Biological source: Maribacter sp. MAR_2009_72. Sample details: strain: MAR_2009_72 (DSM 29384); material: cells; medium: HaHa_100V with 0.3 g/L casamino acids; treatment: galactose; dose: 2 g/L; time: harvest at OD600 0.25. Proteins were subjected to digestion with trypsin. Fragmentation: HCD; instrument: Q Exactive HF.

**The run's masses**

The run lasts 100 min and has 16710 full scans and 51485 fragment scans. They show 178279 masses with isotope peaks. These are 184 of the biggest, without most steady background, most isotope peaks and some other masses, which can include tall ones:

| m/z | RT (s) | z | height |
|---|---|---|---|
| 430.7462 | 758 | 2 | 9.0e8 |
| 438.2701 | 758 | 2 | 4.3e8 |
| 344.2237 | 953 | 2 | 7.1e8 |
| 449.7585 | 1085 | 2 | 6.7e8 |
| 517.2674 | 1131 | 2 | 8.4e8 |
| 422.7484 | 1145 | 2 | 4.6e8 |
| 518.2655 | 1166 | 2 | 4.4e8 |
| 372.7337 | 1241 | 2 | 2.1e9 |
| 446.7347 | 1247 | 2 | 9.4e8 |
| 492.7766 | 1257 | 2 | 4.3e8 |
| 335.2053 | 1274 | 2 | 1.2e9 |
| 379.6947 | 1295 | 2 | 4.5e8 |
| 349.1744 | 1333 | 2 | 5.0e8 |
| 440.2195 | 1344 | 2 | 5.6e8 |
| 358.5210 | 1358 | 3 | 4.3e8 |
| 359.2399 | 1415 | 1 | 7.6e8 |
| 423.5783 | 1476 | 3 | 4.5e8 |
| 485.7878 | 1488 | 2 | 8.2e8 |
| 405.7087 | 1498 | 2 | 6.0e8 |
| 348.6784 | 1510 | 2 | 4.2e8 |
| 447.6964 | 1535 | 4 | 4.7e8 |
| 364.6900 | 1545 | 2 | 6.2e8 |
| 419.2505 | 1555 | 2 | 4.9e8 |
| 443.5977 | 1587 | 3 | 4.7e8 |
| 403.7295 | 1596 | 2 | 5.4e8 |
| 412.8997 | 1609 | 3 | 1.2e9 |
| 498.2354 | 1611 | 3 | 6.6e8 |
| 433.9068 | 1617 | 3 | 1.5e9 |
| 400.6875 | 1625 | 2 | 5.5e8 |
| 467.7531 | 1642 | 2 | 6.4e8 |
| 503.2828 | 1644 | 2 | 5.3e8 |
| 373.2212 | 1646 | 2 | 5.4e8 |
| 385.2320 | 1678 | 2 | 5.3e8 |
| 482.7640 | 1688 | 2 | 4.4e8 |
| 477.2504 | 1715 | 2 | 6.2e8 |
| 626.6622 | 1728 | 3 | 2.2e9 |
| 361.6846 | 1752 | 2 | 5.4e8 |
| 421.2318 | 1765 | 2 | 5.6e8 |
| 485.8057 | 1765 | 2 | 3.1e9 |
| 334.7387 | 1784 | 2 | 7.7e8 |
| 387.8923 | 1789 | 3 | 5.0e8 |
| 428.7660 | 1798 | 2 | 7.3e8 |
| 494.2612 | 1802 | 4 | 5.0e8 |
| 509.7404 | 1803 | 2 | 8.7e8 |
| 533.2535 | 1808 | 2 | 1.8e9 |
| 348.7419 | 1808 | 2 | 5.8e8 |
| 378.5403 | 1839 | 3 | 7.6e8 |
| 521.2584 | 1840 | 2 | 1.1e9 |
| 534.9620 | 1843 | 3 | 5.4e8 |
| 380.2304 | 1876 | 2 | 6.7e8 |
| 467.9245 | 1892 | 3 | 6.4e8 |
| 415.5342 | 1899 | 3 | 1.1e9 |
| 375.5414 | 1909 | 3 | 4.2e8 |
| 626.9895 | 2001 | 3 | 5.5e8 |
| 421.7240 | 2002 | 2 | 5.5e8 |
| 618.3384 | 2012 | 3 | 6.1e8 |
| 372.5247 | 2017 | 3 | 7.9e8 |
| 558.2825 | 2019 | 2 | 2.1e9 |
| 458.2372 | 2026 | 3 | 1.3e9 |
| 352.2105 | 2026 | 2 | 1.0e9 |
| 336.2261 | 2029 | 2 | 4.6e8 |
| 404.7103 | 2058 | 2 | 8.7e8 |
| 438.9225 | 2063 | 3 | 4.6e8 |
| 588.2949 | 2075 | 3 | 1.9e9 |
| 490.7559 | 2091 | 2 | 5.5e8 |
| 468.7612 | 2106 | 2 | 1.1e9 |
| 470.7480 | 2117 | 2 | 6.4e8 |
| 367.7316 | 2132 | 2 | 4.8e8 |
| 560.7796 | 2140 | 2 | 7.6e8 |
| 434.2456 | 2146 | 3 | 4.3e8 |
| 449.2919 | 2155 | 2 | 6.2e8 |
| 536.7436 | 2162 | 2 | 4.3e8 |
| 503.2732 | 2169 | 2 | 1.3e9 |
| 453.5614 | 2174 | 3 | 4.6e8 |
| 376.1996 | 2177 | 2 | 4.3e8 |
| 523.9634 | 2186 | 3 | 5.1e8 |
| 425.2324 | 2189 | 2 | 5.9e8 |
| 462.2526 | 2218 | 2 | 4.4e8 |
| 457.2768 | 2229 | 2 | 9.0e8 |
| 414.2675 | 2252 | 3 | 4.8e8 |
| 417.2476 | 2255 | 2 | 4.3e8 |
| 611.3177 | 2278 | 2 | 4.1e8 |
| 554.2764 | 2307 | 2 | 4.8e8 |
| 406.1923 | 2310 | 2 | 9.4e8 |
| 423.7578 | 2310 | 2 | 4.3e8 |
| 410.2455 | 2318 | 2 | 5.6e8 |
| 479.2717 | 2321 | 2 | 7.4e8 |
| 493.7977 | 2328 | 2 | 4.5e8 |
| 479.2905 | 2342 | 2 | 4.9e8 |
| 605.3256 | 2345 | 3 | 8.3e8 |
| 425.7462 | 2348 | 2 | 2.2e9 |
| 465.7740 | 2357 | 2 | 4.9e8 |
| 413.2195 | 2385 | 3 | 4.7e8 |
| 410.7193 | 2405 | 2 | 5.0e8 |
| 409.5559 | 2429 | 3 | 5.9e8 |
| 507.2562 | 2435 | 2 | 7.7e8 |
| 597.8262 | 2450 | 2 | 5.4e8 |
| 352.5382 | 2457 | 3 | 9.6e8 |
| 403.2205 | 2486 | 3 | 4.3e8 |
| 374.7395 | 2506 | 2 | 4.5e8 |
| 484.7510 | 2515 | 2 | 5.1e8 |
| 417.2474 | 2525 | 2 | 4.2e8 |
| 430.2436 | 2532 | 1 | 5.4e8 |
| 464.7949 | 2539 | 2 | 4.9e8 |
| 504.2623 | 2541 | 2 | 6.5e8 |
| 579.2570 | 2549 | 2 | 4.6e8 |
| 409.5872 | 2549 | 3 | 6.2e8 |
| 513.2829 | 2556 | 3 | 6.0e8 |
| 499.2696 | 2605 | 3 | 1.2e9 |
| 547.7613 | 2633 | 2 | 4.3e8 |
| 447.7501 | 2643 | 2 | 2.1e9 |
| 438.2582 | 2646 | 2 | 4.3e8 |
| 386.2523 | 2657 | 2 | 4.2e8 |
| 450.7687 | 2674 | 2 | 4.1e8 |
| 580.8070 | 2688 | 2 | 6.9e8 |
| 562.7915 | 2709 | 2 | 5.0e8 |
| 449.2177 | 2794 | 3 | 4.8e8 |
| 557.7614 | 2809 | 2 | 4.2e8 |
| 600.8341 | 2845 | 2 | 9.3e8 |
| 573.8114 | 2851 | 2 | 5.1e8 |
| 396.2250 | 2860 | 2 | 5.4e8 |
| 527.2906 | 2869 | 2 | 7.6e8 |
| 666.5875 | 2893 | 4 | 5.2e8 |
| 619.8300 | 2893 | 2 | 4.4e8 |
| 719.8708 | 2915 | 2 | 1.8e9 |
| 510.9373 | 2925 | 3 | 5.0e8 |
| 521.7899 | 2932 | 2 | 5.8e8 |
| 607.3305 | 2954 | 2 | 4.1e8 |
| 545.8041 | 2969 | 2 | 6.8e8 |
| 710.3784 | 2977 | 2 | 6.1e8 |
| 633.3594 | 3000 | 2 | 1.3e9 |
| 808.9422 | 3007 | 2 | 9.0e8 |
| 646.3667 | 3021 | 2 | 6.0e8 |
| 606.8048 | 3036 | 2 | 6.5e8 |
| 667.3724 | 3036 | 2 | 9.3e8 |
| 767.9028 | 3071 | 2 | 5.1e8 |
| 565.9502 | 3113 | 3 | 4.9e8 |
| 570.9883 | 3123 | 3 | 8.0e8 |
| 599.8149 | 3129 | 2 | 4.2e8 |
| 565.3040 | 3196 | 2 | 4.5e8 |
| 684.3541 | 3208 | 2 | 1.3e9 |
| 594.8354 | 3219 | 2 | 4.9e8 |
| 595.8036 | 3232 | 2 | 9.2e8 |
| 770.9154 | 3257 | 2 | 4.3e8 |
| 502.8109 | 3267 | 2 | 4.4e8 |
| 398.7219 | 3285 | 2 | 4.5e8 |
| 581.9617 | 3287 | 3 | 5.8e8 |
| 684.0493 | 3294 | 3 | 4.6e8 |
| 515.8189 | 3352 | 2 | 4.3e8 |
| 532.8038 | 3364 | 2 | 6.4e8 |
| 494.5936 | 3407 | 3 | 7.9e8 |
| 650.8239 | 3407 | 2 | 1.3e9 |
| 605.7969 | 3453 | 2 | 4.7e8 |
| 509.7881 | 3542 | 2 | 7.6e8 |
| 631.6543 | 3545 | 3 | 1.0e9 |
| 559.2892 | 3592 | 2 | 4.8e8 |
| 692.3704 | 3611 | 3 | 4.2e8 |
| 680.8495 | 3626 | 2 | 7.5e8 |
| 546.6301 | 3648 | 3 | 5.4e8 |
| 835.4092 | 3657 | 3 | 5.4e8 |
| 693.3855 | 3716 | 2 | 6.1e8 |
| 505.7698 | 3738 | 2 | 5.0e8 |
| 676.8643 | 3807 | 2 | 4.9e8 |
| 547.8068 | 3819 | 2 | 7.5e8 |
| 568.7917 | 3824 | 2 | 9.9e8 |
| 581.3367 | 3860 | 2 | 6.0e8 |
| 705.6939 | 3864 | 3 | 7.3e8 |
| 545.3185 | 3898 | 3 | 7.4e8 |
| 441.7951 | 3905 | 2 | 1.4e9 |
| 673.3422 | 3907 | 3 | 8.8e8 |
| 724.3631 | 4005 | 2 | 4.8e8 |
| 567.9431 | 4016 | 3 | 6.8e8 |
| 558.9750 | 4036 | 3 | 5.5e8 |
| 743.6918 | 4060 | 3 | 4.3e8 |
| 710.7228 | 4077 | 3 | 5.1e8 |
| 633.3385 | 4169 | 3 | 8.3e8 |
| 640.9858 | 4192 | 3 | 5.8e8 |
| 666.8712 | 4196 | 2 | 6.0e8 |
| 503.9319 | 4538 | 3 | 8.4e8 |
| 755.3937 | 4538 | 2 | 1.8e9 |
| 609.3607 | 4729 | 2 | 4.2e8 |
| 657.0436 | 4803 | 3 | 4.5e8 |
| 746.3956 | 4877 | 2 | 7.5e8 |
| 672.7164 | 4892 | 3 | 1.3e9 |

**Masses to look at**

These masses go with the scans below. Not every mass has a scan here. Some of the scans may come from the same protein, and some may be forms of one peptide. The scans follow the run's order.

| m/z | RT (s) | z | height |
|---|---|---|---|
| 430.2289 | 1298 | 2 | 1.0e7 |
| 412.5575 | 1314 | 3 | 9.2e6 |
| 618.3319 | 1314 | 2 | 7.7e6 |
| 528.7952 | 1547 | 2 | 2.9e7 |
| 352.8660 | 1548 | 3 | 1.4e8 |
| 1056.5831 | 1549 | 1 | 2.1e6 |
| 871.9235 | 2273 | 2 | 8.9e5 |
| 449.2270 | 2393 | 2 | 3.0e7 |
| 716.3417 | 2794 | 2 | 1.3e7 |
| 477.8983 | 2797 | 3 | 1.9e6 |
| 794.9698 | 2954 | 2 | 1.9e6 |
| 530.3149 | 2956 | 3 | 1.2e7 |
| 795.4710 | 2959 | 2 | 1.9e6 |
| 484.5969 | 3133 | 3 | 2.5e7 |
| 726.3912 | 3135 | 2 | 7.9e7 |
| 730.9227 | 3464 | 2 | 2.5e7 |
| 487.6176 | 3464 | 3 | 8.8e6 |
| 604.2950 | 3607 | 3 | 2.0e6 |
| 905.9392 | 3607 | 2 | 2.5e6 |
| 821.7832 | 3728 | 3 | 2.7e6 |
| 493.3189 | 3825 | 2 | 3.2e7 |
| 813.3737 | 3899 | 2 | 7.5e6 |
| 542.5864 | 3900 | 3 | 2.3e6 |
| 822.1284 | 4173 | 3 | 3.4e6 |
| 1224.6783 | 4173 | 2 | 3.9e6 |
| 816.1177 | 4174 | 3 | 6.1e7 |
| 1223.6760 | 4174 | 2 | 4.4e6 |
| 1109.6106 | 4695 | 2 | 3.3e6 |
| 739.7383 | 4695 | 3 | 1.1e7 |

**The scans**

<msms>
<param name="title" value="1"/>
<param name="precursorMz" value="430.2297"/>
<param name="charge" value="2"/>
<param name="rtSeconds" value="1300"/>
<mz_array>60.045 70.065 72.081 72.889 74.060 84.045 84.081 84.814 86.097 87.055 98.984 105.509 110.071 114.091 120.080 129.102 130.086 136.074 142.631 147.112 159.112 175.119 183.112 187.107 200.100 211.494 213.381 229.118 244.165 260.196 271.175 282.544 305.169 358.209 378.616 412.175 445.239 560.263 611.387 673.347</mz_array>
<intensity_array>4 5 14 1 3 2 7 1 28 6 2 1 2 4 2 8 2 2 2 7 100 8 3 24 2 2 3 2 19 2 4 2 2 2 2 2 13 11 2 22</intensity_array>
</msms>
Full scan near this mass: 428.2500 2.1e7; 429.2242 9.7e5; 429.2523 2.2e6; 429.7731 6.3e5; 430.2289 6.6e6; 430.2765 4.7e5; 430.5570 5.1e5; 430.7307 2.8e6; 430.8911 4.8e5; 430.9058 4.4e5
Interpretation: SVLDSNPK (99%)
Peak assignments:
  60.045 a1
  70.065 P immonium
  72.081 V immonium
  84.081 K-NH3 immonium
  86.097 L/I immonium
  87.055 N immonium
  129.102 y1-H2O
  130.086 y1-NH3
  147.112 y1
  159.112 a2
  187.107 b2
  229.118 internal-LD
  244.165 y2
  358.209 y3
  445.239 y4
  560.263 y5
  673.347 y6

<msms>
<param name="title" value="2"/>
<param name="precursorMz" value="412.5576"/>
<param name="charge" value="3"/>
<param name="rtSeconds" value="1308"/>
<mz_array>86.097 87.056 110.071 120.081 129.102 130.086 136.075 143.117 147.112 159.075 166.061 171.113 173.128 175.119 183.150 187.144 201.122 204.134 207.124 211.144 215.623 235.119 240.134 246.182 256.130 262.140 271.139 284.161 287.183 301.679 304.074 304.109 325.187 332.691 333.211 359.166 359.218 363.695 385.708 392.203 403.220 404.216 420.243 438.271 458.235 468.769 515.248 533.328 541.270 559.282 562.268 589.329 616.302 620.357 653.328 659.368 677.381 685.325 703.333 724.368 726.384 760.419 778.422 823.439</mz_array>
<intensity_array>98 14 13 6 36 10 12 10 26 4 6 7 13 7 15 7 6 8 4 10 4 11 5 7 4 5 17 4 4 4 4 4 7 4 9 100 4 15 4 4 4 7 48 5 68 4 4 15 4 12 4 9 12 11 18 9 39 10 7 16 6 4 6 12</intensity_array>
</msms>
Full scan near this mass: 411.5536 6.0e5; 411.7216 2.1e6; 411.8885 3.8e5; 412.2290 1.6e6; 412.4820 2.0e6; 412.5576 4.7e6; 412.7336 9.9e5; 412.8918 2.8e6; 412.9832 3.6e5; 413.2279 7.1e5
Interpretation: RSDVTGSISSVK (99%)
Peak assignments:
  86.097 L/I immonium
  129.102 y1-H2O
  130.086 y1-NH3
  147.112 y1
  159.075 internal-TG
  173.128 internal-VT-CO
  201.122 internal-VT
  246.182 y2
  271.139 b5-H2O^2+
  301.679 y6-H2O^2+
  333.211 y3
  359.166 b3
  403.220 y4-NH3
  420.243 y4
  458.235 b4
  533.328 y5
  541.270 b5-H2O
  559.282 b5
  616.302 b6
  620.357 y6
  659.368 y7-H2O
  677.381 y7
  685.325 b7-H2O
  703.333 b7
  760.419 y8-H2O
  778.422 y8

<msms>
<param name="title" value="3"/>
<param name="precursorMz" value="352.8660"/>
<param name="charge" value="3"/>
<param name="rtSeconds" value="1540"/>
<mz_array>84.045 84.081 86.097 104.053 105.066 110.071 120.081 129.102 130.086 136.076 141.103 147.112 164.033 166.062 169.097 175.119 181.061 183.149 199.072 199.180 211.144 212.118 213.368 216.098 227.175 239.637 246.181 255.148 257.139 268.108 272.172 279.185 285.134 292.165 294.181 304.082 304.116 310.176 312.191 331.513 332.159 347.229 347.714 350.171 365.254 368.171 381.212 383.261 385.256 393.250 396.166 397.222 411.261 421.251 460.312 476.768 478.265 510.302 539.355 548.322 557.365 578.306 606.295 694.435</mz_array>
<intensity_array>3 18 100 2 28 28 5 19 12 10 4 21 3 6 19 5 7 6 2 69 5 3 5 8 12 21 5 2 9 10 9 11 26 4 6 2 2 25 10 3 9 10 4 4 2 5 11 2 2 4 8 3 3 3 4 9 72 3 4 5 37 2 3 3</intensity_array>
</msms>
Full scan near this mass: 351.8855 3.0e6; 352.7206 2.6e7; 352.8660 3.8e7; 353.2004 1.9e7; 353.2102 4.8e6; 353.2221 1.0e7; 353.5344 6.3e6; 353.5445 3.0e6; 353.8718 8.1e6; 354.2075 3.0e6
Interpretation: SQFHPLTVK (99%)
Peak assignments:
  84.045 Q-NH3 immonium
  84.081 K-NH3 immonium
  86.097 L/I immonium
  110.071 H immonium
  120.081 F immonium
  129.102 y1-H2O
  130.086 y1-NH3
  147.112 y1
  199.072 b2-NH3
  216.098 b2
  246.181 y2
  279.185 y5^2+
  294.181 internal-PLT-H2O
  312.191 internal-PLT
  347.229 y3
  347.714 y6^2+
  411.261 internal-PLTV
  421.251 y7^2+
  460.312 y4
  476.768 y8-NH3^2+
  539.355 y5-H2O
  557.365 y5
  694.435 y6

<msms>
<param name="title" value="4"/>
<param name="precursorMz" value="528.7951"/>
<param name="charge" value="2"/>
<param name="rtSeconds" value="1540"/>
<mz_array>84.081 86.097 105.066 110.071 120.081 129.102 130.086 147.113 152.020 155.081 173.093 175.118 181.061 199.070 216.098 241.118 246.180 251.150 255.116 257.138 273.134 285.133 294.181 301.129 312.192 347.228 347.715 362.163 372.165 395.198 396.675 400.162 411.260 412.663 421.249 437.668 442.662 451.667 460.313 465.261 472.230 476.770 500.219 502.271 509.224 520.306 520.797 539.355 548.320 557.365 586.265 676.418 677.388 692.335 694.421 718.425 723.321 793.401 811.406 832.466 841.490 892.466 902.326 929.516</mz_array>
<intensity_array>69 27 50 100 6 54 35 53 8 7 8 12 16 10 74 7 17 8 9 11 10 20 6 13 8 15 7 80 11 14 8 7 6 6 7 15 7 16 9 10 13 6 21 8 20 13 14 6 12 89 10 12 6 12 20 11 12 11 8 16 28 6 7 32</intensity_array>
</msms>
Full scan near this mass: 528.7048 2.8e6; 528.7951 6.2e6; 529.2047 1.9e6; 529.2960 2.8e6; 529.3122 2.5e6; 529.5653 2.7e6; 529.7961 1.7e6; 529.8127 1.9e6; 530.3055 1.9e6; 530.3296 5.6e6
Same neutral mass as scan 3, at another charge and at about the same time. Shared peaks include that scan's y1, y2, y3, y4, y5, y6, y6^2+ and y7^2+.
Interpretation: SQFHPLTVK (99%)
Peak assignments:
  84.081 K-NH3 immonium
  86.097 L/I immonium
  110.071 H immonium
  120.081 F immonium
  129.102 y1-H2O
  130.086 y1-NH3
  147.113 y1
  199.070 b2-NH3
  216.098 b2
  246.180 y2
  257.138 internal-FH-CO
  285.133 internal-FH
  294.181 internal-PLT-H2O
  312.192 internal-PLT
  347.228 y3
  347.715 y6^2+
  411.260 internal-PLTV
  421.249 y7^2+
  460.313 y4
  472.230 a4
  476.770 y8-NH3^2+
  500.219 b4
  539.355 y5-H2O
  557.365 y5
  676.418 y6-H2O
  694.421 y6
  793.401 b7-H2O
  811.406 b7
  841.490 y7
  892.466 b8-H2O

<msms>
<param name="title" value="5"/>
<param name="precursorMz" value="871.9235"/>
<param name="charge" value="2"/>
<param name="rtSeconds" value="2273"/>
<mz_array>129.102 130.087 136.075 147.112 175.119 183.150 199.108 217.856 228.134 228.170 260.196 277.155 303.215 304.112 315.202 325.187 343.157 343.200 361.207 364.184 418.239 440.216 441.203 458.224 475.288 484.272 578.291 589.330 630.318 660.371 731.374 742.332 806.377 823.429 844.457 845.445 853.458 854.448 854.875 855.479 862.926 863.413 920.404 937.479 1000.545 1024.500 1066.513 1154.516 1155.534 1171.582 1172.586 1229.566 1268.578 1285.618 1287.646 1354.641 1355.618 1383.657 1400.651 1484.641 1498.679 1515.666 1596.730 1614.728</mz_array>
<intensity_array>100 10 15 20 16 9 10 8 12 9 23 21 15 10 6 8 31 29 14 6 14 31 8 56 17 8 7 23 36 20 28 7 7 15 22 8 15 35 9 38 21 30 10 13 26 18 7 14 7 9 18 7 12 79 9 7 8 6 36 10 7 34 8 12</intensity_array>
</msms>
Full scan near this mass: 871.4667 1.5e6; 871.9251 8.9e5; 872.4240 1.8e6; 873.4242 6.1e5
Interpretation: KVDNGGFSNYANSQLK isolated at M+1 (90%)
Peak assignments:
  129.102 y1-H2O
  130.087 y1-NH3
  136.075 Y immonium
  147.112 y1
  228.170 b2
  260.196 y2
  315.202 a3
  325.187 b3-H2O
  343.200 b3
  440.216 b4-NH3
  475.288 y4
  589.330 y5
  660.371 y6
  823.429 y7
  862.926 p-NH3^2+
  937.479 y8
  1024.500 y9
  1171.582 y10
  1172.586 y10 13C
  1268.578 y12-NH3
  1285.618 y12
  1596.730 y15-NH3

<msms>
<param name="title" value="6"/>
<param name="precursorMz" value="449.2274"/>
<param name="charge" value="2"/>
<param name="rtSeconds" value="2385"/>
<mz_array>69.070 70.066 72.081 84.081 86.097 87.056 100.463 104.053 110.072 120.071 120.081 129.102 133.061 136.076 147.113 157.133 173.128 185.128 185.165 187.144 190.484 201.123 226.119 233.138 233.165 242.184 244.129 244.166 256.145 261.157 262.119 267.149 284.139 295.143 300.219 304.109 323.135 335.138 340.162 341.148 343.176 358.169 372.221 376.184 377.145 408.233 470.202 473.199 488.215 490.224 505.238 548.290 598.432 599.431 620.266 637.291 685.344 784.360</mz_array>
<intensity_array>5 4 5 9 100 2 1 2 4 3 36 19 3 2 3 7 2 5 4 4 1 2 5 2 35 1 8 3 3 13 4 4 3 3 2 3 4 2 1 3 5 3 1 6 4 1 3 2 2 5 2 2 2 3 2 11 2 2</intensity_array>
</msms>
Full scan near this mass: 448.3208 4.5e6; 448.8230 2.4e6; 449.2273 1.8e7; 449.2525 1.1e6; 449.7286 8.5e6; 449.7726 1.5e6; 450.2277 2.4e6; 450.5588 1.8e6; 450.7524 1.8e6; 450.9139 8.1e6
Interpretation: IFFNDKN (99%)
Peak assignments:
  84.081 K-NH3 immonium
  86.097 L/I immonium
  87.056 N immonium
  120.081 F immonium
  133.061 y1
  233.165 a2
  244.129 y2-NH3
  261.157 b2
  262.119 internal-FN
  267.149 internal-FF-CO
  295.143 internal-FF
  358.169 y3-H2O
  376.184 y3
  377.145 internal-FND
  408.233 b3
  473.199 y4-NH3
  490.224 y4
  505.238 b4-NH3
  620.266 b5-NH3
  637.291 b5
  784.360 y6

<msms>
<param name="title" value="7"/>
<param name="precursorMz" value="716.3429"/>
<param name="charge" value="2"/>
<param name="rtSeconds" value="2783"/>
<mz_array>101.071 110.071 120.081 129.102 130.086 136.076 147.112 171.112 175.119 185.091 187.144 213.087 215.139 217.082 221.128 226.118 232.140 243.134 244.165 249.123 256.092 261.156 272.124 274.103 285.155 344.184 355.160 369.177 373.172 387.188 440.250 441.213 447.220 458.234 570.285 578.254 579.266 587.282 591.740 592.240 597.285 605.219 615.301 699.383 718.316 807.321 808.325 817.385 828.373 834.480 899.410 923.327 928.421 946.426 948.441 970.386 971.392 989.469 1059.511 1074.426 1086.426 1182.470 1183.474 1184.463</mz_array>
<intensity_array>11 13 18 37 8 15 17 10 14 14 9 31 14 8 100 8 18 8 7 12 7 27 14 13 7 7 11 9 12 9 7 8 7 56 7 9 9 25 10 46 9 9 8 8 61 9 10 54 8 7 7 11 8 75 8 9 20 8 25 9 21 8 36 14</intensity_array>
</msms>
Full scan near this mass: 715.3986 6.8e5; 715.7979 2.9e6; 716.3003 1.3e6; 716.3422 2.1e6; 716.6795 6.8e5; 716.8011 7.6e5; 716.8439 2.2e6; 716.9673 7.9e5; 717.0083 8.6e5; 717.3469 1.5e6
Interpretation: VGDTLEVMEPEGR (99%)
Peak assignments:
  129.102 a2
  175.119 y1
  232.140 y2
  256.092 internal-GDT-H2O
  272.124 b3
  274.103 internal-GDT
  344.184 internal-TLE
  355.160 b4-H2O
  373.172 b4
  387.188 internal-GDTL
  441.213 y4-NH3
  458.234 y4
  587.282 y5
  597.285 b6-H2O
  615.301 b6
  718.316 y6
  817.385 y7
  928.421 y8-H2O
  946.426 y8
  1059.511 y9

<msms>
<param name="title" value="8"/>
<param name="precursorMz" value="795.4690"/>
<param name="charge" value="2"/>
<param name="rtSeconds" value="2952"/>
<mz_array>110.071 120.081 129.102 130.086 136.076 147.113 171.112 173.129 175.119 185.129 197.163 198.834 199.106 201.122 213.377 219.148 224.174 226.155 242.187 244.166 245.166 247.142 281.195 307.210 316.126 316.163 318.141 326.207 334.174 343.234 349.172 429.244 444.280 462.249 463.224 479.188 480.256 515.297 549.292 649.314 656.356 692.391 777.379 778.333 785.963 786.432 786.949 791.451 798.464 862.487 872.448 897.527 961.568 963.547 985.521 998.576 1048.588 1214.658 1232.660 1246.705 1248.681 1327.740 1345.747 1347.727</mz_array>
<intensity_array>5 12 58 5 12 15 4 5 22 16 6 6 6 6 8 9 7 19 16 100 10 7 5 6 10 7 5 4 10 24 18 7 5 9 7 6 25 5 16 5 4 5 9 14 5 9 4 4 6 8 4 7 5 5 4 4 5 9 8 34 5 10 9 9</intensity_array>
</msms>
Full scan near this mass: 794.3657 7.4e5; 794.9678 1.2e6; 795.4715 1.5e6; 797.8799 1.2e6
Interpretation: KLTPTSVAVTFSIPK isolated at M+1 (99%)
Peak assignments:
  120.081 F immonium
  129.102 y1-H2O
  130.086 y1-NH3
  147.113 y1
  171.112 internal-VA
  173.129 internal-VT-CO
  199.106 internal-TP
  201.122 internal-VT
  224.174 b2-H2O
  226.155 y2-H2O
  242.187 b2
  244.166 y2
  326.207 b3-NH3
  343.234 b3
  444.280 y4
  692.391 y6
  785.963 p-H2O^2+
  791.451 y7
  798.464 b8
  862.487 y8
  897.527 b9
  961.568 y9
  998.576 b10
  1048.588 y10
  1214.658 b12-H2O
  1232.660 b12
  1246.705 y12
  1327.740 b13-H2O
  1345.747 b13
  1347.727 y13

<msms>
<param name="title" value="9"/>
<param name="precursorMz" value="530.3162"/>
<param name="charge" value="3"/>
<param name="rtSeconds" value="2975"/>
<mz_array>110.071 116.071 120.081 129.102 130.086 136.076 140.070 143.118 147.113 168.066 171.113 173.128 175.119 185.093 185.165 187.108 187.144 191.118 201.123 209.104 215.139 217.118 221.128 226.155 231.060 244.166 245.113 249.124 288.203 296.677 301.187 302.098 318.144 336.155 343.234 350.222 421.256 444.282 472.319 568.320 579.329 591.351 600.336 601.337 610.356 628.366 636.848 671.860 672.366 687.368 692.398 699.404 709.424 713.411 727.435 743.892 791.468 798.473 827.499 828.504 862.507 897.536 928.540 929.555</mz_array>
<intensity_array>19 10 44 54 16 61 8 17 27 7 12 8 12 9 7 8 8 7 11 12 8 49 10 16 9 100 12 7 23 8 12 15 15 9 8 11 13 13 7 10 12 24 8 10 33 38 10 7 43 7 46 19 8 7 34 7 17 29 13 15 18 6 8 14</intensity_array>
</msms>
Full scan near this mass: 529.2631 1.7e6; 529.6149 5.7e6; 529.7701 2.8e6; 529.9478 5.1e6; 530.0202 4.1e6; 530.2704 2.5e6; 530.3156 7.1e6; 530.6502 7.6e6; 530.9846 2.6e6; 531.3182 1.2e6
Interpretation: KLTPTSVAVTFSIPK (99%)
Peak assignments:
  120.081 F immonium
  129.102 y1-H2O
  130.086 y1-NH3
  143.118 internal-VA-CO
  147.113 y1
  171.113 internal-VA
  173.128 internal-VT-CO
  187.108 internal-SV
  187.144 internal-LT-CO
  201.123 internal-VT
  215.139 internal-LT
  221.128 internal-TF-CO
  226.155 y2-H2O
  244.166 y2
  249.124 internal-TF
  318.144 internal-TFS-H2O
  336.155 internal-TFS
  343.234 b3
  444.282 y4
  591.351 y5
  610.356 b6-H2O
  628.366 b6
  692.398 y6
  709.424 b7-H2O
  727.435 b7
  791.468 y7
  798.473 b8
  862.507 y8
  897.536 b9

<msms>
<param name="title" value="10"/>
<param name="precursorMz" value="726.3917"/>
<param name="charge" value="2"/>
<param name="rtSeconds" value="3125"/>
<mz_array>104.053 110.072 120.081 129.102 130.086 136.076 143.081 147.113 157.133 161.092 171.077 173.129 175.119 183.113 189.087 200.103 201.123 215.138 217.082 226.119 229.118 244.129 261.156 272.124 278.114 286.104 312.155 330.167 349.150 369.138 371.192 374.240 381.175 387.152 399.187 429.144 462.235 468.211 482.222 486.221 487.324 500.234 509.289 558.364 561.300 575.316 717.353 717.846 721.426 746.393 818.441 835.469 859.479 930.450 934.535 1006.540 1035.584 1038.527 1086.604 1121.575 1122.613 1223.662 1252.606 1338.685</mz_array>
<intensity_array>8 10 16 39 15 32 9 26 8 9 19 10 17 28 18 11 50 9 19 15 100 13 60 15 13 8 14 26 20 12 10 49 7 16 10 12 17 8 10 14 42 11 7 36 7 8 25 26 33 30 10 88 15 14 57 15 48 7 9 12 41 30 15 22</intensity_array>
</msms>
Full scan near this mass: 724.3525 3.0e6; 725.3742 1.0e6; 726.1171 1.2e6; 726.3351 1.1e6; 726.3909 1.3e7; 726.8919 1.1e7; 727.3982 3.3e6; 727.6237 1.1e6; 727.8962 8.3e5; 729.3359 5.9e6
Interpretation: IDTSTVNYALLNK (99%)
Peak assignments:
  129.102 y1-H2O
  130.086 y1-NH3
  136.076 Y immonium
  147.113 y1
  161.092 internal-TS-CO
  171.077 internal-TS-H2O
  189.087 internal-TS
  201.123 a2
  217.082 internal-DT
  229.118 b2
  244.129 y2-NH3
  261.156 y2
  278.114 internal-NY
  312.155 b3-H2O
  330.167 b3
  349.150 internal-NYA
  374.240 y3
  399.187 b4-H2O
  462.235 internal-NYAL
  487.324 y4
  500.234 b5-H2O
  509.289 y9-H2O^2+
  558.364 y5
  721.426 y6
  818.441 y7-NH3
  835.469 y7
  934.535 y8
  1035.584 y9
  1122.613 y10
  1223.662 y11
  1338.685 y12

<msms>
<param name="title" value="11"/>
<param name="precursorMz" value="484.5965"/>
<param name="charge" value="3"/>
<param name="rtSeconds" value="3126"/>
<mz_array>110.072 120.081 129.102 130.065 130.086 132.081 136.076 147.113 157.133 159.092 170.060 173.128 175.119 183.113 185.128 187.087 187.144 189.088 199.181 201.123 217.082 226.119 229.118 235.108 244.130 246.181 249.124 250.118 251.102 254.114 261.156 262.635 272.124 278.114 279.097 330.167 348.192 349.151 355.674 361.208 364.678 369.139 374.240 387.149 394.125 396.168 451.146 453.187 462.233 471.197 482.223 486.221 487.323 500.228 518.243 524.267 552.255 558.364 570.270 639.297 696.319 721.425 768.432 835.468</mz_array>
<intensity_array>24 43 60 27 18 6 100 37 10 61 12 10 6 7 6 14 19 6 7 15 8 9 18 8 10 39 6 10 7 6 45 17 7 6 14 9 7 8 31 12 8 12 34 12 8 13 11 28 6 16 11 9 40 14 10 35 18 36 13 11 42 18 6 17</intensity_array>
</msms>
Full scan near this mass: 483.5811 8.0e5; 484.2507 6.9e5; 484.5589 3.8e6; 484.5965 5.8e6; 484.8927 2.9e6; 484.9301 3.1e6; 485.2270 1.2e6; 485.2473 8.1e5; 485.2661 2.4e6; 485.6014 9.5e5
Same neutral mass as scan 10, at another charge and at about the same time. Recurring here: that scan's b3, y1, y2, y3, y4, y5, y6 and y7.
Interpretation: IDTSTVNYALLNK (99%)
Peak assignments:
  129.102 y1-H2O
  130.086 y1-NH3
  136.076 Y immonium
  147.113 y1
  201.123 a2
  229.118 b2
  244.130 y2-NH3
  261.156 y2
  330.167 b3
  348.192 internal-YAL
  349.151 internal-NYA
  374.240 y3
  462.233 internal-NYAL
  487.323 y4
  518.243 b5
  558.364 y5
  721.425 y6
  835.468 y7
Likely also present: EFHGVWGDYDVK, 3+, precursor 484.56. Ions: y2 246.181, y3 361.208, b4 471.197, b5 570.270, y5 639.297, y6 696.319

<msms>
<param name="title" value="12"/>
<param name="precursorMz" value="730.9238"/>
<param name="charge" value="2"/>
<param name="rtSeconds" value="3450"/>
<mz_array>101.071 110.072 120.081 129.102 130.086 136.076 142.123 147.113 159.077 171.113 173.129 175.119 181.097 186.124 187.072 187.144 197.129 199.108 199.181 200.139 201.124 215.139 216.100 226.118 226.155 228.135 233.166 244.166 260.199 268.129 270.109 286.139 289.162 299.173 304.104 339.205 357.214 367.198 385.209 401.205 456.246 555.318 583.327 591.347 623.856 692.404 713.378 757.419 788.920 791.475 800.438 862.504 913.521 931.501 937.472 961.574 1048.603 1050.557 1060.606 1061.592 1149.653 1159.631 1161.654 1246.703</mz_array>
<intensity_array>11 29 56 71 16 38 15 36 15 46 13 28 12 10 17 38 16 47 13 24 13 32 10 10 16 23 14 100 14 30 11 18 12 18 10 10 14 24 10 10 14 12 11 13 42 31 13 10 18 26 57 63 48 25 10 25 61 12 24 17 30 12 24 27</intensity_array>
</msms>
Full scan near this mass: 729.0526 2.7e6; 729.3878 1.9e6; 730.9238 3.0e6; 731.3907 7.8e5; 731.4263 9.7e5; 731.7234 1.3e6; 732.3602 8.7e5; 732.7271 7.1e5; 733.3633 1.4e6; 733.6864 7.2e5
Relative to scan 9, this peptide measures about 128.09 Da lighter. Recurring here: scan 9's y1, y2, y5, y6, y7 and y8. Moved by the same mass: that scan's b3 to 215.139 (b2 here).
Interpretation: LTPTSVAVTFSIPK (99%)
Peak assignments:
  120.081 F immonium
  129.102 y1-H2O
  130.086 y1-NH3
  147.113 y1
  187.144 a2
  197.129 b2-H2O
  215.139 b2
  226.155 y2-H2O
  244.166 y2
  268.129 internal-PTS-H2O
  286.139 internal-PTS
  357.214 internal-SVAV
  385.209 internal-PTSV
  456.246 internal-PTSVA
  555.318 internal-PTSVAV
  591.347 y5
  623.856 y12^2+
  692.404 y6
  791.475 y7
  862.504 y8
  961.574 y9
  1048.603 y10
  1149.653 y11
  1246.703 y12

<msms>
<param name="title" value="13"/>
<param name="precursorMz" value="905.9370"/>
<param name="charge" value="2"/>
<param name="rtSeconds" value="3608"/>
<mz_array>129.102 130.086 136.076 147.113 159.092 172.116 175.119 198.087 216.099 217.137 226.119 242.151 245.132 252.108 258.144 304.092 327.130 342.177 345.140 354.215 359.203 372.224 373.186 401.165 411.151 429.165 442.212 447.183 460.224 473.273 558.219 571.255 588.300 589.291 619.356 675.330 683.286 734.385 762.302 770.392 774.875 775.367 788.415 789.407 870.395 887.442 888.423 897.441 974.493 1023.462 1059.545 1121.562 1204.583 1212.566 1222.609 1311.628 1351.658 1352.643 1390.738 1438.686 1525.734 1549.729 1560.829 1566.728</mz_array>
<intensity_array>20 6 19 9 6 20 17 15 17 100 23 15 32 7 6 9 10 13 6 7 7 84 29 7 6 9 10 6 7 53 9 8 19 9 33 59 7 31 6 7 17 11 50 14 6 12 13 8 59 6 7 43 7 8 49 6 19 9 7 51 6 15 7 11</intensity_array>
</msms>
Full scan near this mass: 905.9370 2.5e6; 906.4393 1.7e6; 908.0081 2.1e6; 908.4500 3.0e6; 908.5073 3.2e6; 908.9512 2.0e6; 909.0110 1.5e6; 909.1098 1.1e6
Interpretation: MIQSETFWLSDTPQK (99%)
Peak assignments:
  129.102 y1-H2O
  130.086 y1-NH3
  147.113 y1
  159.092 W immonium
  198.087 internal-QS-H2O
  216.099 internal-QS
  217.137 a2
  226.119 internal-PQ
  242.151 internal-IQ
  245.132 b2
  258.144 y2-NH3
  327.130 internal-QSE-H2O
  345.140 internal-QSE
  354.215 y3-H2O
  372.224 y3
  373.186 b3
  401.165 internal-SDTP
  442.212 b4-H2O
  460.224 b4
  473.273 y4
  571.255 b5-H2O
  588.300 y5
  675.330 y6
  774.875 y13-H2O^2+
  775.367 y13-NH3^2+
  788.415 y7
  974.493 y8
  1023.462 b8
  1121.562 y9
  1222.609 y10
  1351.658 y11
  1438.686 y12
  1549.729 y13-NH3

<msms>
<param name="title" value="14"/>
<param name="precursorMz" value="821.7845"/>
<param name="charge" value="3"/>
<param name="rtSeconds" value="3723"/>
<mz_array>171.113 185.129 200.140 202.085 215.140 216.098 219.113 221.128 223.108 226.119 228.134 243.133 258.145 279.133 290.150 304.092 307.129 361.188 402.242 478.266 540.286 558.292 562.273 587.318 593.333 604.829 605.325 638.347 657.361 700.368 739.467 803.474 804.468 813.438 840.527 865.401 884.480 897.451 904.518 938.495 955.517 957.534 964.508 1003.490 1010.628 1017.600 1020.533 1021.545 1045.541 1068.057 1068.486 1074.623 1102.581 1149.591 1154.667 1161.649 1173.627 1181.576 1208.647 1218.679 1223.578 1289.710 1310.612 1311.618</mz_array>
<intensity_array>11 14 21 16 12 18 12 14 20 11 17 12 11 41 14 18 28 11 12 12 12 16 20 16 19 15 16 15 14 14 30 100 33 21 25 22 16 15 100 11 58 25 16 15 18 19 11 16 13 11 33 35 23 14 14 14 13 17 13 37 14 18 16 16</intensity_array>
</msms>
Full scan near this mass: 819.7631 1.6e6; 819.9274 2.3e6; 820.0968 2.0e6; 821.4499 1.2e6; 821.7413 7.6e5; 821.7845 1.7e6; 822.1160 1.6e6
Interpretation: TKEVQNIAAFAAGSGITPIM[Oxidation]SIVK isolated at M+1 (99%)
Peak assignments:
  171.113 internal-GI
  185.129 internal-IA
  200.140 internal-VQ-CO
  215.140 y4-NH3^2+
  216.098 internal-AGS
  219.113 internal-AF
  228.134 internal-VQ
  258.145 internal-KE
  290.150 internal-AAF
  361.188 internal-AAFA
  402.242 y7^2+
  478.266 b9^2+
  558.292 internal-PIM[Oxidation]SI
  587.318 b11^2+
  593.333 y5
  657.361 internal-PIM[Oxidation]SIV
  700.368 b6
  739.467 y7-CH4SO
  803.474 y7
  813.438 b7
  884.480 b8
  904.518 y8
  938.495 b9-NH3
  955.517 b9
  1010.628 y10-CH4SO
  1017.600 y9
  1074.623 y10
  1102.581 b10
  1149.591 b23-H2O^2+
  1161.649 y11
  1173.627 b11
  1218.679 y12
  1289.710 y13

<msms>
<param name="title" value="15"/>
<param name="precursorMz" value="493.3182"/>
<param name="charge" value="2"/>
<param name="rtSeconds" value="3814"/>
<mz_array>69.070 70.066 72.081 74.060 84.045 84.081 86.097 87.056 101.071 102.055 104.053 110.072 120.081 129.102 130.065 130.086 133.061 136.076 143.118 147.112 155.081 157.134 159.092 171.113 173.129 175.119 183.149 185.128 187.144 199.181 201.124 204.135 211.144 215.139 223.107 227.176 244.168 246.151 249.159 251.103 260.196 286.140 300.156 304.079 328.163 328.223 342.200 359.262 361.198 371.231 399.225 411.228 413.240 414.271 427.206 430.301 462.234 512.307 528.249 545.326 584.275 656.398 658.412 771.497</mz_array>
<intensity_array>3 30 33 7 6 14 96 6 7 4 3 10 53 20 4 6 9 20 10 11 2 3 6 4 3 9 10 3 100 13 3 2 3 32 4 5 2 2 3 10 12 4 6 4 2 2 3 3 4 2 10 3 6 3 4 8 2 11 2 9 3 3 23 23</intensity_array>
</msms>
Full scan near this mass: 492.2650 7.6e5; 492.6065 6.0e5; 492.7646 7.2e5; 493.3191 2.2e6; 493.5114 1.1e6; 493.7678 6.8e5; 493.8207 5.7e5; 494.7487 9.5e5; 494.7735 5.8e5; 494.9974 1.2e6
Interpretation: TIILDAVLK (50%); or TLILDAVLK (50%)
The I/L forms fit the peaks equally well.
Peak assignments for the first candidate:
  72.081 V immonium
  74.060 a1
  84.081 K-NH3 immonium
  86.097 L/I immonium
  129.102 y1-H2O
  130.086 y1-NH3
  143.118 internal-AV-CO
  147.112 y1
  171.113 internal-AV
  187.144 a2
  199.181 internal-II-CO
  215.139 b2
  227.176 internal-II
  260.196 y2
  286.140 internal-DAV
  300.156 internal-LDA
  328.223 b3
  342.200 internal-ILD
  359.262 y3
  399.225 internal-LDAV
  413.240 internal-ILDA
  430.301 y4
  545.326 y5
  658.412 y6
  771.497 y7

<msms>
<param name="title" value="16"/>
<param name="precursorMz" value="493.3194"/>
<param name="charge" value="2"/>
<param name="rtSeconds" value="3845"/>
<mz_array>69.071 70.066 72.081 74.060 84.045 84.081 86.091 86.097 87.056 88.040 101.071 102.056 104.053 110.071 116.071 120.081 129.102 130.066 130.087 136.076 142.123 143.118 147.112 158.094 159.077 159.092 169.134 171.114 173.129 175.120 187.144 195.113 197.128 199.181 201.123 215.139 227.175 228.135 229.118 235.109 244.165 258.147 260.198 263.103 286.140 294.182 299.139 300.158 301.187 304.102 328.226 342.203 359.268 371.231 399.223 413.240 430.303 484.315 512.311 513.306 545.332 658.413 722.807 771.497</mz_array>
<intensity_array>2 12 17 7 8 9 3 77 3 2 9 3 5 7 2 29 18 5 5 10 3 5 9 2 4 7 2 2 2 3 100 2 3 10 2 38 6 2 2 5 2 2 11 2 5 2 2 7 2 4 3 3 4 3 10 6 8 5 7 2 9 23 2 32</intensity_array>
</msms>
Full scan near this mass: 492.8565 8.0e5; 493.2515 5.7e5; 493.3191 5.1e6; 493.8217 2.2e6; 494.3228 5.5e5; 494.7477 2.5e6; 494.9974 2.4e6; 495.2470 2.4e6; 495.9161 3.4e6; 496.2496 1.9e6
Interpretation: TIILDAVLK (50%); or TLILDAVLK (50%)
The I/L forms fit the peaks equally well.
Peak assignments for the first candidate:
  72.081 V immonium
  74.060 a1
  84.081 K-NH3 immonium
  86.097 L/I immonium
  88.040 D immonium
  129.102 y1-H2O
  130.087 y1-NH3
  143.118 internal-AV-CO
  147.112 y1
  171.114 internal-AV
  187.144 a2
  197.128 b2-H2O
  199.181 internal-II-CO
  201.123 internal-LD-CO
  215.139 b2
  227.175 internal-II
  229.118 internal-LD
  260.198 y2
  286.140 internal-DAV
  300.158 internal-LDA
  328.226 b3
  342.203 internal-ILD
  359.268 y3
  399.223 internal-LDAV
  413.240 internal-ILDA
  430.303 y4
  484.315 p-H2O^2+
  545.332 y5
  658.413 y6
  771.497 y7

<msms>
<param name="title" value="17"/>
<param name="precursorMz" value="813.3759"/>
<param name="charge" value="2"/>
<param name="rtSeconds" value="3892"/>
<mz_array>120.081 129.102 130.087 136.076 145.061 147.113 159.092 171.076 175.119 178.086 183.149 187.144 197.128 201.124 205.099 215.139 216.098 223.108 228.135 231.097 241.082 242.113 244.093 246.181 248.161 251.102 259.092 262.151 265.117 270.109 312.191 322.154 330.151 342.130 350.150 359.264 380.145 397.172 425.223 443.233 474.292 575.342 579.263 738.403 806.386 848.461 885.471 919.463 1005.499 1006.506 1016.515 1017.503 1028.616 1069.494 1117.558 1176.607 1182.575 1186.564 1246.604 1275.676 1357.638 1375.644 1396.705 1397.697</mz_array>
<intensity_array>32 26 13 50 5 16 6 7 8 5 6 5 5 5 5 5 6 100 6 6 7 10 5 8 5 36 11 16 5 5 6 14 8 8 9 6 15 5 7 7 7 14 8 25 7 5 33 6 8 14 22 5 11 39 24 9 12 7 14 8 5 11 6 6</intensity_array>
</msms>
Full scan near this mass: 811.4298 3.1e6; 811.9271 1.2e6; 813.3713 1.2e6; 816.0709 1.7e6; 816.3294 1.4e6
Interpretation: SYEETMFYTDLVK (99%)
Peak assignments:
  120.081 F immonium
  129.102 y1-H2O
  130.087 y1-NH3
  136.076 Y immonium
  147.113 y1
  223.108 a2
  231.097 internal-ET
  241.082 internal-EE-H2O
  246.181 y2
  251.102 b2
  259.092 internal-EE
  265.117 internal-YT
  359.264 y3
  380.145 b3
  474.292 y4
  575.342 y5
  738.403 y6
  885.471 y7
  1016.515 y8
  1117.558 y9
  1246.604 y10
  1357.638 y11-H2O
  1375.644 y11

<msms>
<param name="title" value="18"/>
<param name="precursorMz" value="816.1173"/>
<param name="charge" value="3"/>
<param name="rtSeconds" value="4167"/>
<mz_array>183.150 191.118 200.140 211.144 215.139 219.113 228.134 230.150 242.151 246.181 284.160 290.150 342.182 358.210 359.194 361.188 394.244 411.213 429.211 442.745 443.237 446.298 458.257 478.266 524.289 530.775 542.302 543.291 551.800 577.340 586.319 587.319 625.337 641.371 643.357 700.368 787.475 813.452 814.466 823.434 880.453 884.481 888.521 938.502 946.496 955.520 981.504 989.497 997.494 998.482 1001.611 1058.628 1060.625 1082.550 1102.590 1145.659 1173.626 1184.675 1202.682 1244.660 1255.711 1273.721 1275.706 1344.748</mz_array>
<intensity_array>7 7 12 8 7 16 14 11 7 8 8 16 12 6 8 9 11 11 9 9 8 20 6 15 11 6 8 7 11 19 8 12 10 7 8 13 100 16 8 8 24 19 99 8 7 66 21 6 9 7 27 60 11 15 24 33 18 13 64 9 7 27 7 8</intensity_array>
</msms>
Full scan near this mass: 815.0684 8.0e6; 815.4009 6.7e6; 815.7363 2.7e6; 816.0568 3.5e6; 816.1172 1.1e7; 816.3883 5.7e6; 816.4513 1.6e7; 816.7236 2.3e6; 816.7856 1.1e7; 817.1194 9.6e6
Interpretation: TKEVQNIAAFAAGSGITPIMSIVK (99%)
Peak assignments:
  183.150 internal-PI-CO
  191.118 internal-AF-CO
  200.140 internal-VQ-CO
  211.144 internal-PI
  215.139 y4-NH3^2+
  219.113 internal-AF
  228.134 internal-VQ
  230.150 b2
  246.181 y2
  290.150 internal-AAF
  342.182 internal-PIM
  359.194 b3
  361.188 internal-AAFA
  394.244 y7^2+
  442.745 b8^2+
  446.298 y4
  458.257 b4
  478.266 b9^2+
  542.302 internal-PIMSI
  543.291 b10-NH3^2+
  551.800 b10^2+
  577.340 y5
  586.319 b5
  587.319 b11^2+
  641.371 internal-PIMSIV
  700.368 b6
  787.475 y7
  813.452 b7
  884.481 b8
  888.521 y8
  938.502 b9-NH3
  955.520 b9
  1001.611 y9
  1058.628 y10
  1102.590 b10
  1145.659 y11
  1173.626 b11
  1184.675 y12-H2O
  1202.682 y12
  1244.660 b12
  1255.711 y13-H2O
  1273.721 y13
  1344.748 y14

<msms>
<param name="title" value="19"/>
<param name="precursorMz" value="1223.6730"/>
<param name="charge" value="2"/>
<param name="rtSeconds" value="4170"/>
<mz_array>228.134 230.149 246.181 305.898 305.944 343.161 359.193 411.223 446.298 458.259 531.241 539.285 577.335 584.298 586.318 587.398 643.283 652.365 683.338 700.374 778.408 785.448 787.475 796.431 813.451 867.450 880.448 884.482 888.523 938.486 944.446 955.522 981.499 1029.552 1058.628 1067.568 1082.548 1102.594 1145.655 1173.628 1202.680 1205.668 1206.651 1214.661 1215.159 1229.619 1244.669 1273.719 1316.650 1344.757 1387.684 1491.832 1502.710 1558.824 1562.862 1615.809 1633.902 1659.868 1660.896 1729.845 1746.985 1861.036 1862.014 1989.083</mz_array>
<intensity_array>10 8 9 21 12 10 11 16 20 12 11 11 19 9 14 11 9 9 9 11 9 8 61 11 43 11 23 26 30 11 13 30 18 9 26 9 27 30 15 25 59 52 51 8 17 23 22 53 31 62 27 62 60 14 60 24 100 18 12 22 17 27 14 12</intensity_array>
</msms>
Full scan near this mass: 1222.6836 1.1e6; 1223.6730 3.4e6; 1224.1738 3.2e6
Same neutral mass as scan 18, at another charge and at about the same time. Recurring here: scan 18's y5, y7, y8, y10, y11, y12, y13 and y14.
Interpretation: TKEVQNIAAFAAGSGITPIMSIVK (99%)
Peak assignments:
  228.134 internal-VQ
  230.149 b2
  246.181 y2
  359.193 b3
  446.298 y4
  458.259 b4
  577.335 y5
  586.318 b5
  683.338 b6-NH3
  785.448 a7
  787.475 y7
  796.431 b7-NH3
  813.451 b7
  867.450 b8-NH3
  884.482 b8
  888.523 y8
  938.486 b9-NH3
  955.522 b9
  1058.628 y10
  1102.594 b10
  1145.655 y11
  1173.628 b11
  1202.680 y12
  1214.661 p-H2O^2+
  1215.159 p-NH3^2+
  1244.669 b12
  1273.719 y13
  1344.757 y14
  1491.832 y15
  1558.824 b16
  1562.862 y16
  1633.902 y17
  1659.868 b17
  1746.985 y18
  1861.036 y19
  1989.083 y20

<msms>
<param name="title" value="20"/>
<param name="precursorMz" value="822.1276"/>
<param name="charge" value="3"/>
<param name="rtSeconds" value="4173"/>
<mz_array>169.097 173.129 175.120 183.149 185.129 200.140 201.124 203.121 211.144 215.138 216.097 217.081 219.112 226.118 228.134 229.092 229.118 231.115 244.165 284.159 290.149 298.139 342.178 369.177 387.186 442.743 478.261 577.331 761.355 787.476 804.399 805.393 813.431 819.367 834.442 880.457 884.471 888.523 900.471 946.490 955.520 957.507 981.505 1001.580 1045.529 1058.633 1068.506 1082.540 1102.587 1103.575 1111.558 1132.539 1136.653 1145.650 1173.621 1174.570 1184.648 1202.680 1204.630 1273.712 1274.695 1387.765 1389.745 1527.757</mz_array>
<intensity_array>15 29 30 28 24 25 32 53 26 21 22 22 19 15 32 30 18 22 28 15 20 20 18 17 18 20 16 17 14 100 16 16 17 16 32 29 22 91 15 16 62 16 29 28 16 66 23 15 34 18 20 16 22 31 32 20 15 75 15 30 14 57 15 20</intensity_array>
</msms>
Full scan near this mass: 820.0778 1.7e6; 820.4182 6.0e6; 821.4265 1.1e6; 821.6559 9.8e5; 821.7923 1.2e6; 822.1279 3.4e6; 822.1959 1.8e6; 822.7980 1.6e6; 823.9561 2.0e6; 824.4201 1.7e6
Interpretation: no reliable match

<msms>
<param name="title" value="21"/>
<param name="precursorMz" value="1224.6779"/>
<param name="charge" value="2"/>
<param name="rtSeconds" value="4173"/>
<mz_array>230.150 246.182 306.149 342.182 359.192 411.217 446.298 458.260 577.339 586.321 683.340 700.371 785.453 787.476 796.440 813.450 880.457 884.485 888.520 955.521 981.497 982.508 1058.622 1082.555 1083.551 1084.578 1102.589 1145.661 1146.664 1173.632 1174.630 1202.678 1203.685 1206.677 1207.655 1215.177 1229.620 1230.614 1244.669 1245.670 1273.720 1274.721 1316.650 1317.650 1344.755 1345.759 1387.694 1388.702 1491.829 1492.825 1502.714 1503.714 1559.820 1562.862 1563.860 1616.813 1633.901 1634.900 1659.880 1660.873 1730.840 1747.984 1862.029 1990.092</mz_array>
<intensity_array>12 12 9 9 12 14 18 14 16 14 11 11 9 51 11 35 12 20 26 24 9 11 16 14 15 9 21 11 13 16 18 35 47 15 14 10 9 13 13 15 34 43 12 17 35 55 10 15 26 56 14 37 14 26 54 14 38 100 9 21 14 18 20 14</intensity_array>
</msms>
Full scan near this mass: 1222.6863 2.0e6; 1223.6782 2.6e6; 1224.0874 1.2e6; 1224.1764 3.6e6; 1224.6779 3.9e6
Interpretation: TKEVQNIAAFAAGSGITPIMSIVK isolated at M+2 (99%)
Peak assignments:
  230.150 b2
  246.182 y2
  342.182 internal-PIM
  359.192 b3
  446.298 y4
  458.260 b4
  577.339 y5
  586.321 b5
  683.340 b6-NH3
  700.371 b6
  785.453 a7
  787.476 y7
  813.450 b7
  884.485 b8
  888.520 y8
  955.521 b9
  1058.622 y10
  1084.578 b10-H2O
  1102.589 b10
  1145.661 y11
  1146.664 y11 13C
  1173.632 b11
  1174.630 b11 13C
  1202.678 y12
  1203.685 y12 13C
  1215.177 p-NH3^2+
  1244.669 b12
  1245.670 b12 13C
  1273.720 y13
  1274.721 y13 13C
  1344.755 y14
  1345.759 y14 13C
  1388.702 b14
  1491.829 y15
  1492.825 y15 13C
  1562.862 y16
  1563.860 y16 13C
  1633.901 y17
  1634.900 y17 13C
  1659.880 b17
  1660.873 b17 13C

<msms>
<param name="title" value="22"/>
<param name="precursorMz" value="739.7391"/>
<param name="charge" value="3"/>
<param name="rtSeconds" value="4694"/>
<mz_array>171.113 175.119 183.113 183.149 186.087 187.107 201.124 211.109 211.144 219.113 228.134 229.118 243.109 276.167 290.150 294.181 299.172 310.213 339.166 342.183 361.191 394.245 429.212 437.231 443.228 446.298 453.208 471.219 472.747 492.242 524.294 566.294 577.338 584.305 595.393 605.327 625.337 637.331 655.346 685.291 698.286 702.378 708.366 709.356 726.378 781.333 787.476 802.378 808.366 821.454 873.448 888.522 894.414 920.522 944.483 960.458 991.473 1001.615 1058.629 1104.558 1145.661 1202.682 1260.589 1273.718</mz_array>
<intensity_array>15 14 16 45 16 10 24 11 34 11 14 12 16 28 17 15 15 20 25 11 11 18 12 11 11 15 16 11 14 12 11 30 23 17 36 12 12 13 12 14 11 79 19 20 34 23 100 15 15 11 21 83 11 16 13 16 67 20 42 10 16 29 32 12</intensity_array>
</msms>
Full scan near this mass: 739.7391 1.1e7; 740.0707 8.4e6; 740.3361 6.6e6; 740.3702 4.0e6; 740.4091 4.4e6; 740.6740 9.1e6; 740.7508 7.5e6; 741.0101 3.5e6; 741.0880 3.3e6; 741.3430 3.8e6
Compared with scan 18, the neutral mass is about 229.13 Da lighter. Recurring here: scan 18's y7, y7^2+, y8, y9, y10, y11, y12 and y13. Moved by the same mass: scan 18's b4 to 229.118 (b2 here), b7 to 584.305 (b5 here), b8 to 655.346 (b6 here), b9 to 726.378 (b7 here), b10 to 873.448 (b8 here).
Interpretation: EVQNIAAFAAGSGITPIMSIVK (99%)
Peak assignments:
  171.113 internal-GI
  183.149 internal-PI-CO
  201.124 a2
  211.109 b2-H2O
  211.144 internal-PI
  219.113 internal-AF
  228.134 internal-VQ
  229.118 b2
  243.109 internal-QN
  290.150 internal-AAF
  299.172 internal-NIA
  339.166 b3-H2O
  342.183 internal-PIM
  394.245 y7^2+
  443.228 a4
  446.298 y4
  453.208 b4-H2O
  471.219 b4
  566.294 b5-H2O
  577.338 y5
  584.305 b5
  637.331 b6-H2O
  655.346 b6
  708.366 b7-H2O
  709.356 b7-NH3
  726.378 b7
  787.476 y7
  873.448 b8
  888.522 y8
  944.483 b9
  1001.615 y9
  1058.629 y10
  1145.661 y11
  1202.682 y12
  1273.718 y13
Likely also present: EMLGSNAVPIVLPIGDEADFK, 3+, precursor 739.05. Ions: y2 294.181, y7 781.333, b8 802.378, y9 991.473, y10 1104.558

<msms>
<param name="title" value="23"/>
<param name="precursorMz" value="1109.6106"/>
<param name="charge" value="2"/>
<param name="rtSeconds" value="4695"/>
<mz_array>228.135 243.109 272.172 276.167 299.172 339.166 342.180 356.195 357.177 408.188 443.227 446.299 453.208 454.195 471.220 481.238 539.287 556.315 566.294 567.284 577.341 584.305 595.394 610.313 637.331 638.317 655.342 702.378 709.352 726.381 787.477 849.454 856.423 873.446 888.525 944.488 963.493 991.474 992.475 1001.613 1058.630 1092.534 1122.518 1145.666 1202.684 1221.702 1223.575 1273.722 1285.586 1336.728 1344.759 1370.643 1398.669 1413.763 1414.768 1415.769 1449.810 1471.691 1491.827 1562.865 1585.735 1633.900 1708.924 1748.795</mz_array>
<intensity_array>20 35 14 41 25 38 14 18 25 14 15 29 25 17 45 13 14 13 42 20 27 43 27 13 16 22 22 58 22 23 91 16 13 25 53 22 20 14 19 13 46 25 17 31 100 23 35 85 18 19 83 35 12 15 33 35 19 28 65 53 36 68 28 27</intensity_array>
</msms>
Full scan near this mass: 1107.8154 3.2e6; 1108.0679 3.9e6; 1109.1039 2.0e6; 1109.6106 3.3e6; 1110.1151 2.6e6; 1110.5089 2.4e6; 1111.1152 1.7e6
Interpretation: EVQNIAAFAAGSGITPIMSIVK isolated at M+1 (99%)
Peak assignments:
  228.135 internal-VQ
  243.109 internal-QN
  299.172 internal-NIA
  339.166 b3-H2O
  342.180 internal-VQN
  356.195 internal-QNI
  357.177 b3
  443.227 a4
  446.299 y4
  453.208 b4-H2O
  454.195 b4-NH3
  471.220 b4
  556.315 a5
  566.294 b5-H2O
  567.284 b5-NH3
  577.341 y5
  584.305 b5
  637.331 b6-H2O
  638.317 b6-NH3
  655.342 b6
  709.352 b7-NH3
  726.381 b7
  787.477 y7
  856.423 b8-NH3
  873.446 b8
  888.525 y8
  944.488 b9
  1001.613 y9
  1058.630 y10
  1145.666 y11
  1202.684 y12
  1273.722 y13
  1344.759 y14
  1491.827 y15
  1562.865 y16
  1633.900 y17

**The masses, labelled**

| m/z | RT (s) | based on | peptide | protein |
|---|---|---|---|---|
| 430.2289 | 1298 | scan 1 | SVLDSNPK | Ring-1,2-phenylacetyl-CoA epoxidase subunit PaaE (A0A1H4L7B3) |
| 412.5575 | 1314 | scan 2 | RSDVTGSISSVK | - |
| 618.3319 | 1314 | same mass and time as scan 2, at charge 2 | RSDVTGSISSVK | - |
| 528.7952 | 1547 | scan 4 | SQFHPLTVK | Ring-1,2-phenylacetyl-CoA epoxidase subunit PaaE (A0A1H4L7B3) |
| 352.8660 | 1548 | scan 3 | SQFHPLTVK | Ring-1,2-phenylacetyl-CoA epoxidase subunit PaaE (A0A1H4L7B3) |
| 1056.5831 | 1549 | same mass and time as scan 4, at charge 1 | SQFHPLTVK | Ring-1,2-phenylacetyl-CoA epoxidase subunit PaaE (A0A1H4L7B3) |
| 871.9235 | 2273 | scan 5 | KVDNGGFSNYANSQLK isolated at M+1 | - |
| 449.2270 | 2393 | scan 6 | IFFNDKN | - |
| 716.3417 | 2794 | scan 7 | VGDTLEVMEPEGR | Ring-1,2-phenylacetyl-CoA epoxidase subunit PaaE (A0A1H4L7B3) |
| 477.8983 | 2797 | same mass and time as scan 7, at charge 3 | VGDTLEVMEPEGR | Ring-1,2-phenylacetyl-CoA epoxidase subunit PaaE (A0A1H4L7B3) |
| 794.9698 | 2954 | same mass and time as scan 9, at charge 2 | KLTPTSVAVTFSIPK | Ring-1,2-phenylacetyl-CoA epoxidase subunit PaaE (A0A1H4L7B3) |
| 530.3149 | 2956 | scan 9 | KLTPTSVAVTFSIPK | Ring-1,2-phenylacetyl-CoA epoxidase subunit PaaE (A0A1H4L7B3) |
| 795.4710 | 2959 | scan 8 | KLTPTSVAVTFSIPK isolated at M+1 | Ring-1,2-phenylacetyl-CoA epoxidase subunit PaaE (A0A1H4L7B3) |
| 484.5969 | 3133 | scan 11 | IDTSTVNYALLNK | Ring-1,2-phenylacetyl-CoA epoxidase subunit PaaE (A0A1H4L7B3) |
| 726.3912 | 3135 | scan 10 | IDTSTVNYALLNK | Ring-1,2-phenylacetyl-CoA epoxidase subunit PaaE (A0A1H4L7B3) |
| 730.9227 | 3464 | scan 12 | LTPTSVAVTFSIPK | Ring-1,2-phenylacetyl-CoA epoxidase subunit PaaE (A0A1H4L7B3) |
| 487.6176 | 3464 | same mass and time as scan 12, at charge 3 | LTPTSVAVTFSIPK | Ring-1,2-phenylacetyl-CoA epoxidase subunit PaaE (A0A1H4L7B3) |
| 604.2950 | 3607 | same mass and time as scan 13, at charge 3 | MIQSETFWLSDTPQK | - |
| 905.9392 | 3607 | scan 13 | MIQSETFWLSDTPQK | - |
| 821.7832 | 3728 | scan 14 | TKEVQNIAAFAAGSGITPIM[Oxidation]SIVK isolated at M+1 | Ring-1,2-phenylacetyl-CoA epoxidase subunit PaaE (A0A1H4L7B3) |
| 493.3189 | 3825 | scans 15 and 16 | TIILDAVLK (I or L uncertain) | Ring-1,2-phenylacetyl-CoA epoxidase subunit PaaE (A0A1H4L7B3) |
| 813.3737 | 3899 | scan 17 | SYEETMFYTDLVK | Ring-1,2-phenylacetyl-CoA epoxidase subunit PaaE (A0A1H4L7B3) |
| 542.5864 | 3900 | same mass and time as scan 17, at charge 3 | SYEETMFYTDLVK | Ring-1,2-phenylacetyl-CoA epoxidase subunit PaaE (A0A1H4L7B3) |
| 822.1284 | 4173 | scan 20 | unknown | - |
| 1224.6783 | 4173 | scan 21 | TKEVQNIAAFAAGSGITPIMSIVK isolated at M+2 | Ring-1,2-phenylacetyl-CoA epoxidase subunit PaaE (A0A1H4L7B3) |
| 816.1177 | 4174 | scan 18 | TKEVQNIAAFAAGSGITPIMSIVK | Ring-1,2-phenylacetyl-CoA epoxidase subunit PaaE (A0A1H4L7B3) |
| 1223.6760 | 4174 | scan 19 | TKEVQNIAAFAAGSGITPIMSIVK | Ring-1,2-phenylacetyl-CoA epoxidase subunit PaaE (A0A1H4L7B3) |
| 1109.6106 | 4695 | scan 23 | EVQNIAAFAAGSGITPIMSIVK isolated at M+1 | Ring-1,2-phenylacetyl-CoA epoxidase subunit PaaE (A0A1H4L7B3) |
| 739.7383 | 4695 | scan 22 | EVQNIAAFAAGSGITPIMSIVK | Ring-1,2-phenylacetyl-CoA epoxidase subunit PaaE (A0A1H4L7B3) |

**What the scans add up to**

- Scans 1, 3, 4, 7, 8, 9, 10, 11, 12, 14, 15, 16, 17, 18, 19, 21, 22 and 23: 10 peptides of Ring-1,2-phenylacetyl-CoA epoxidase subunit PaaE (SAMN05192540_1201, A0A1H4L7B3, Maribacter dokdonensis). These scans cover residues 2-10, 14-28, 90-102, 108-139, 150-162, 190-202 and 278-286 of its 349 residues.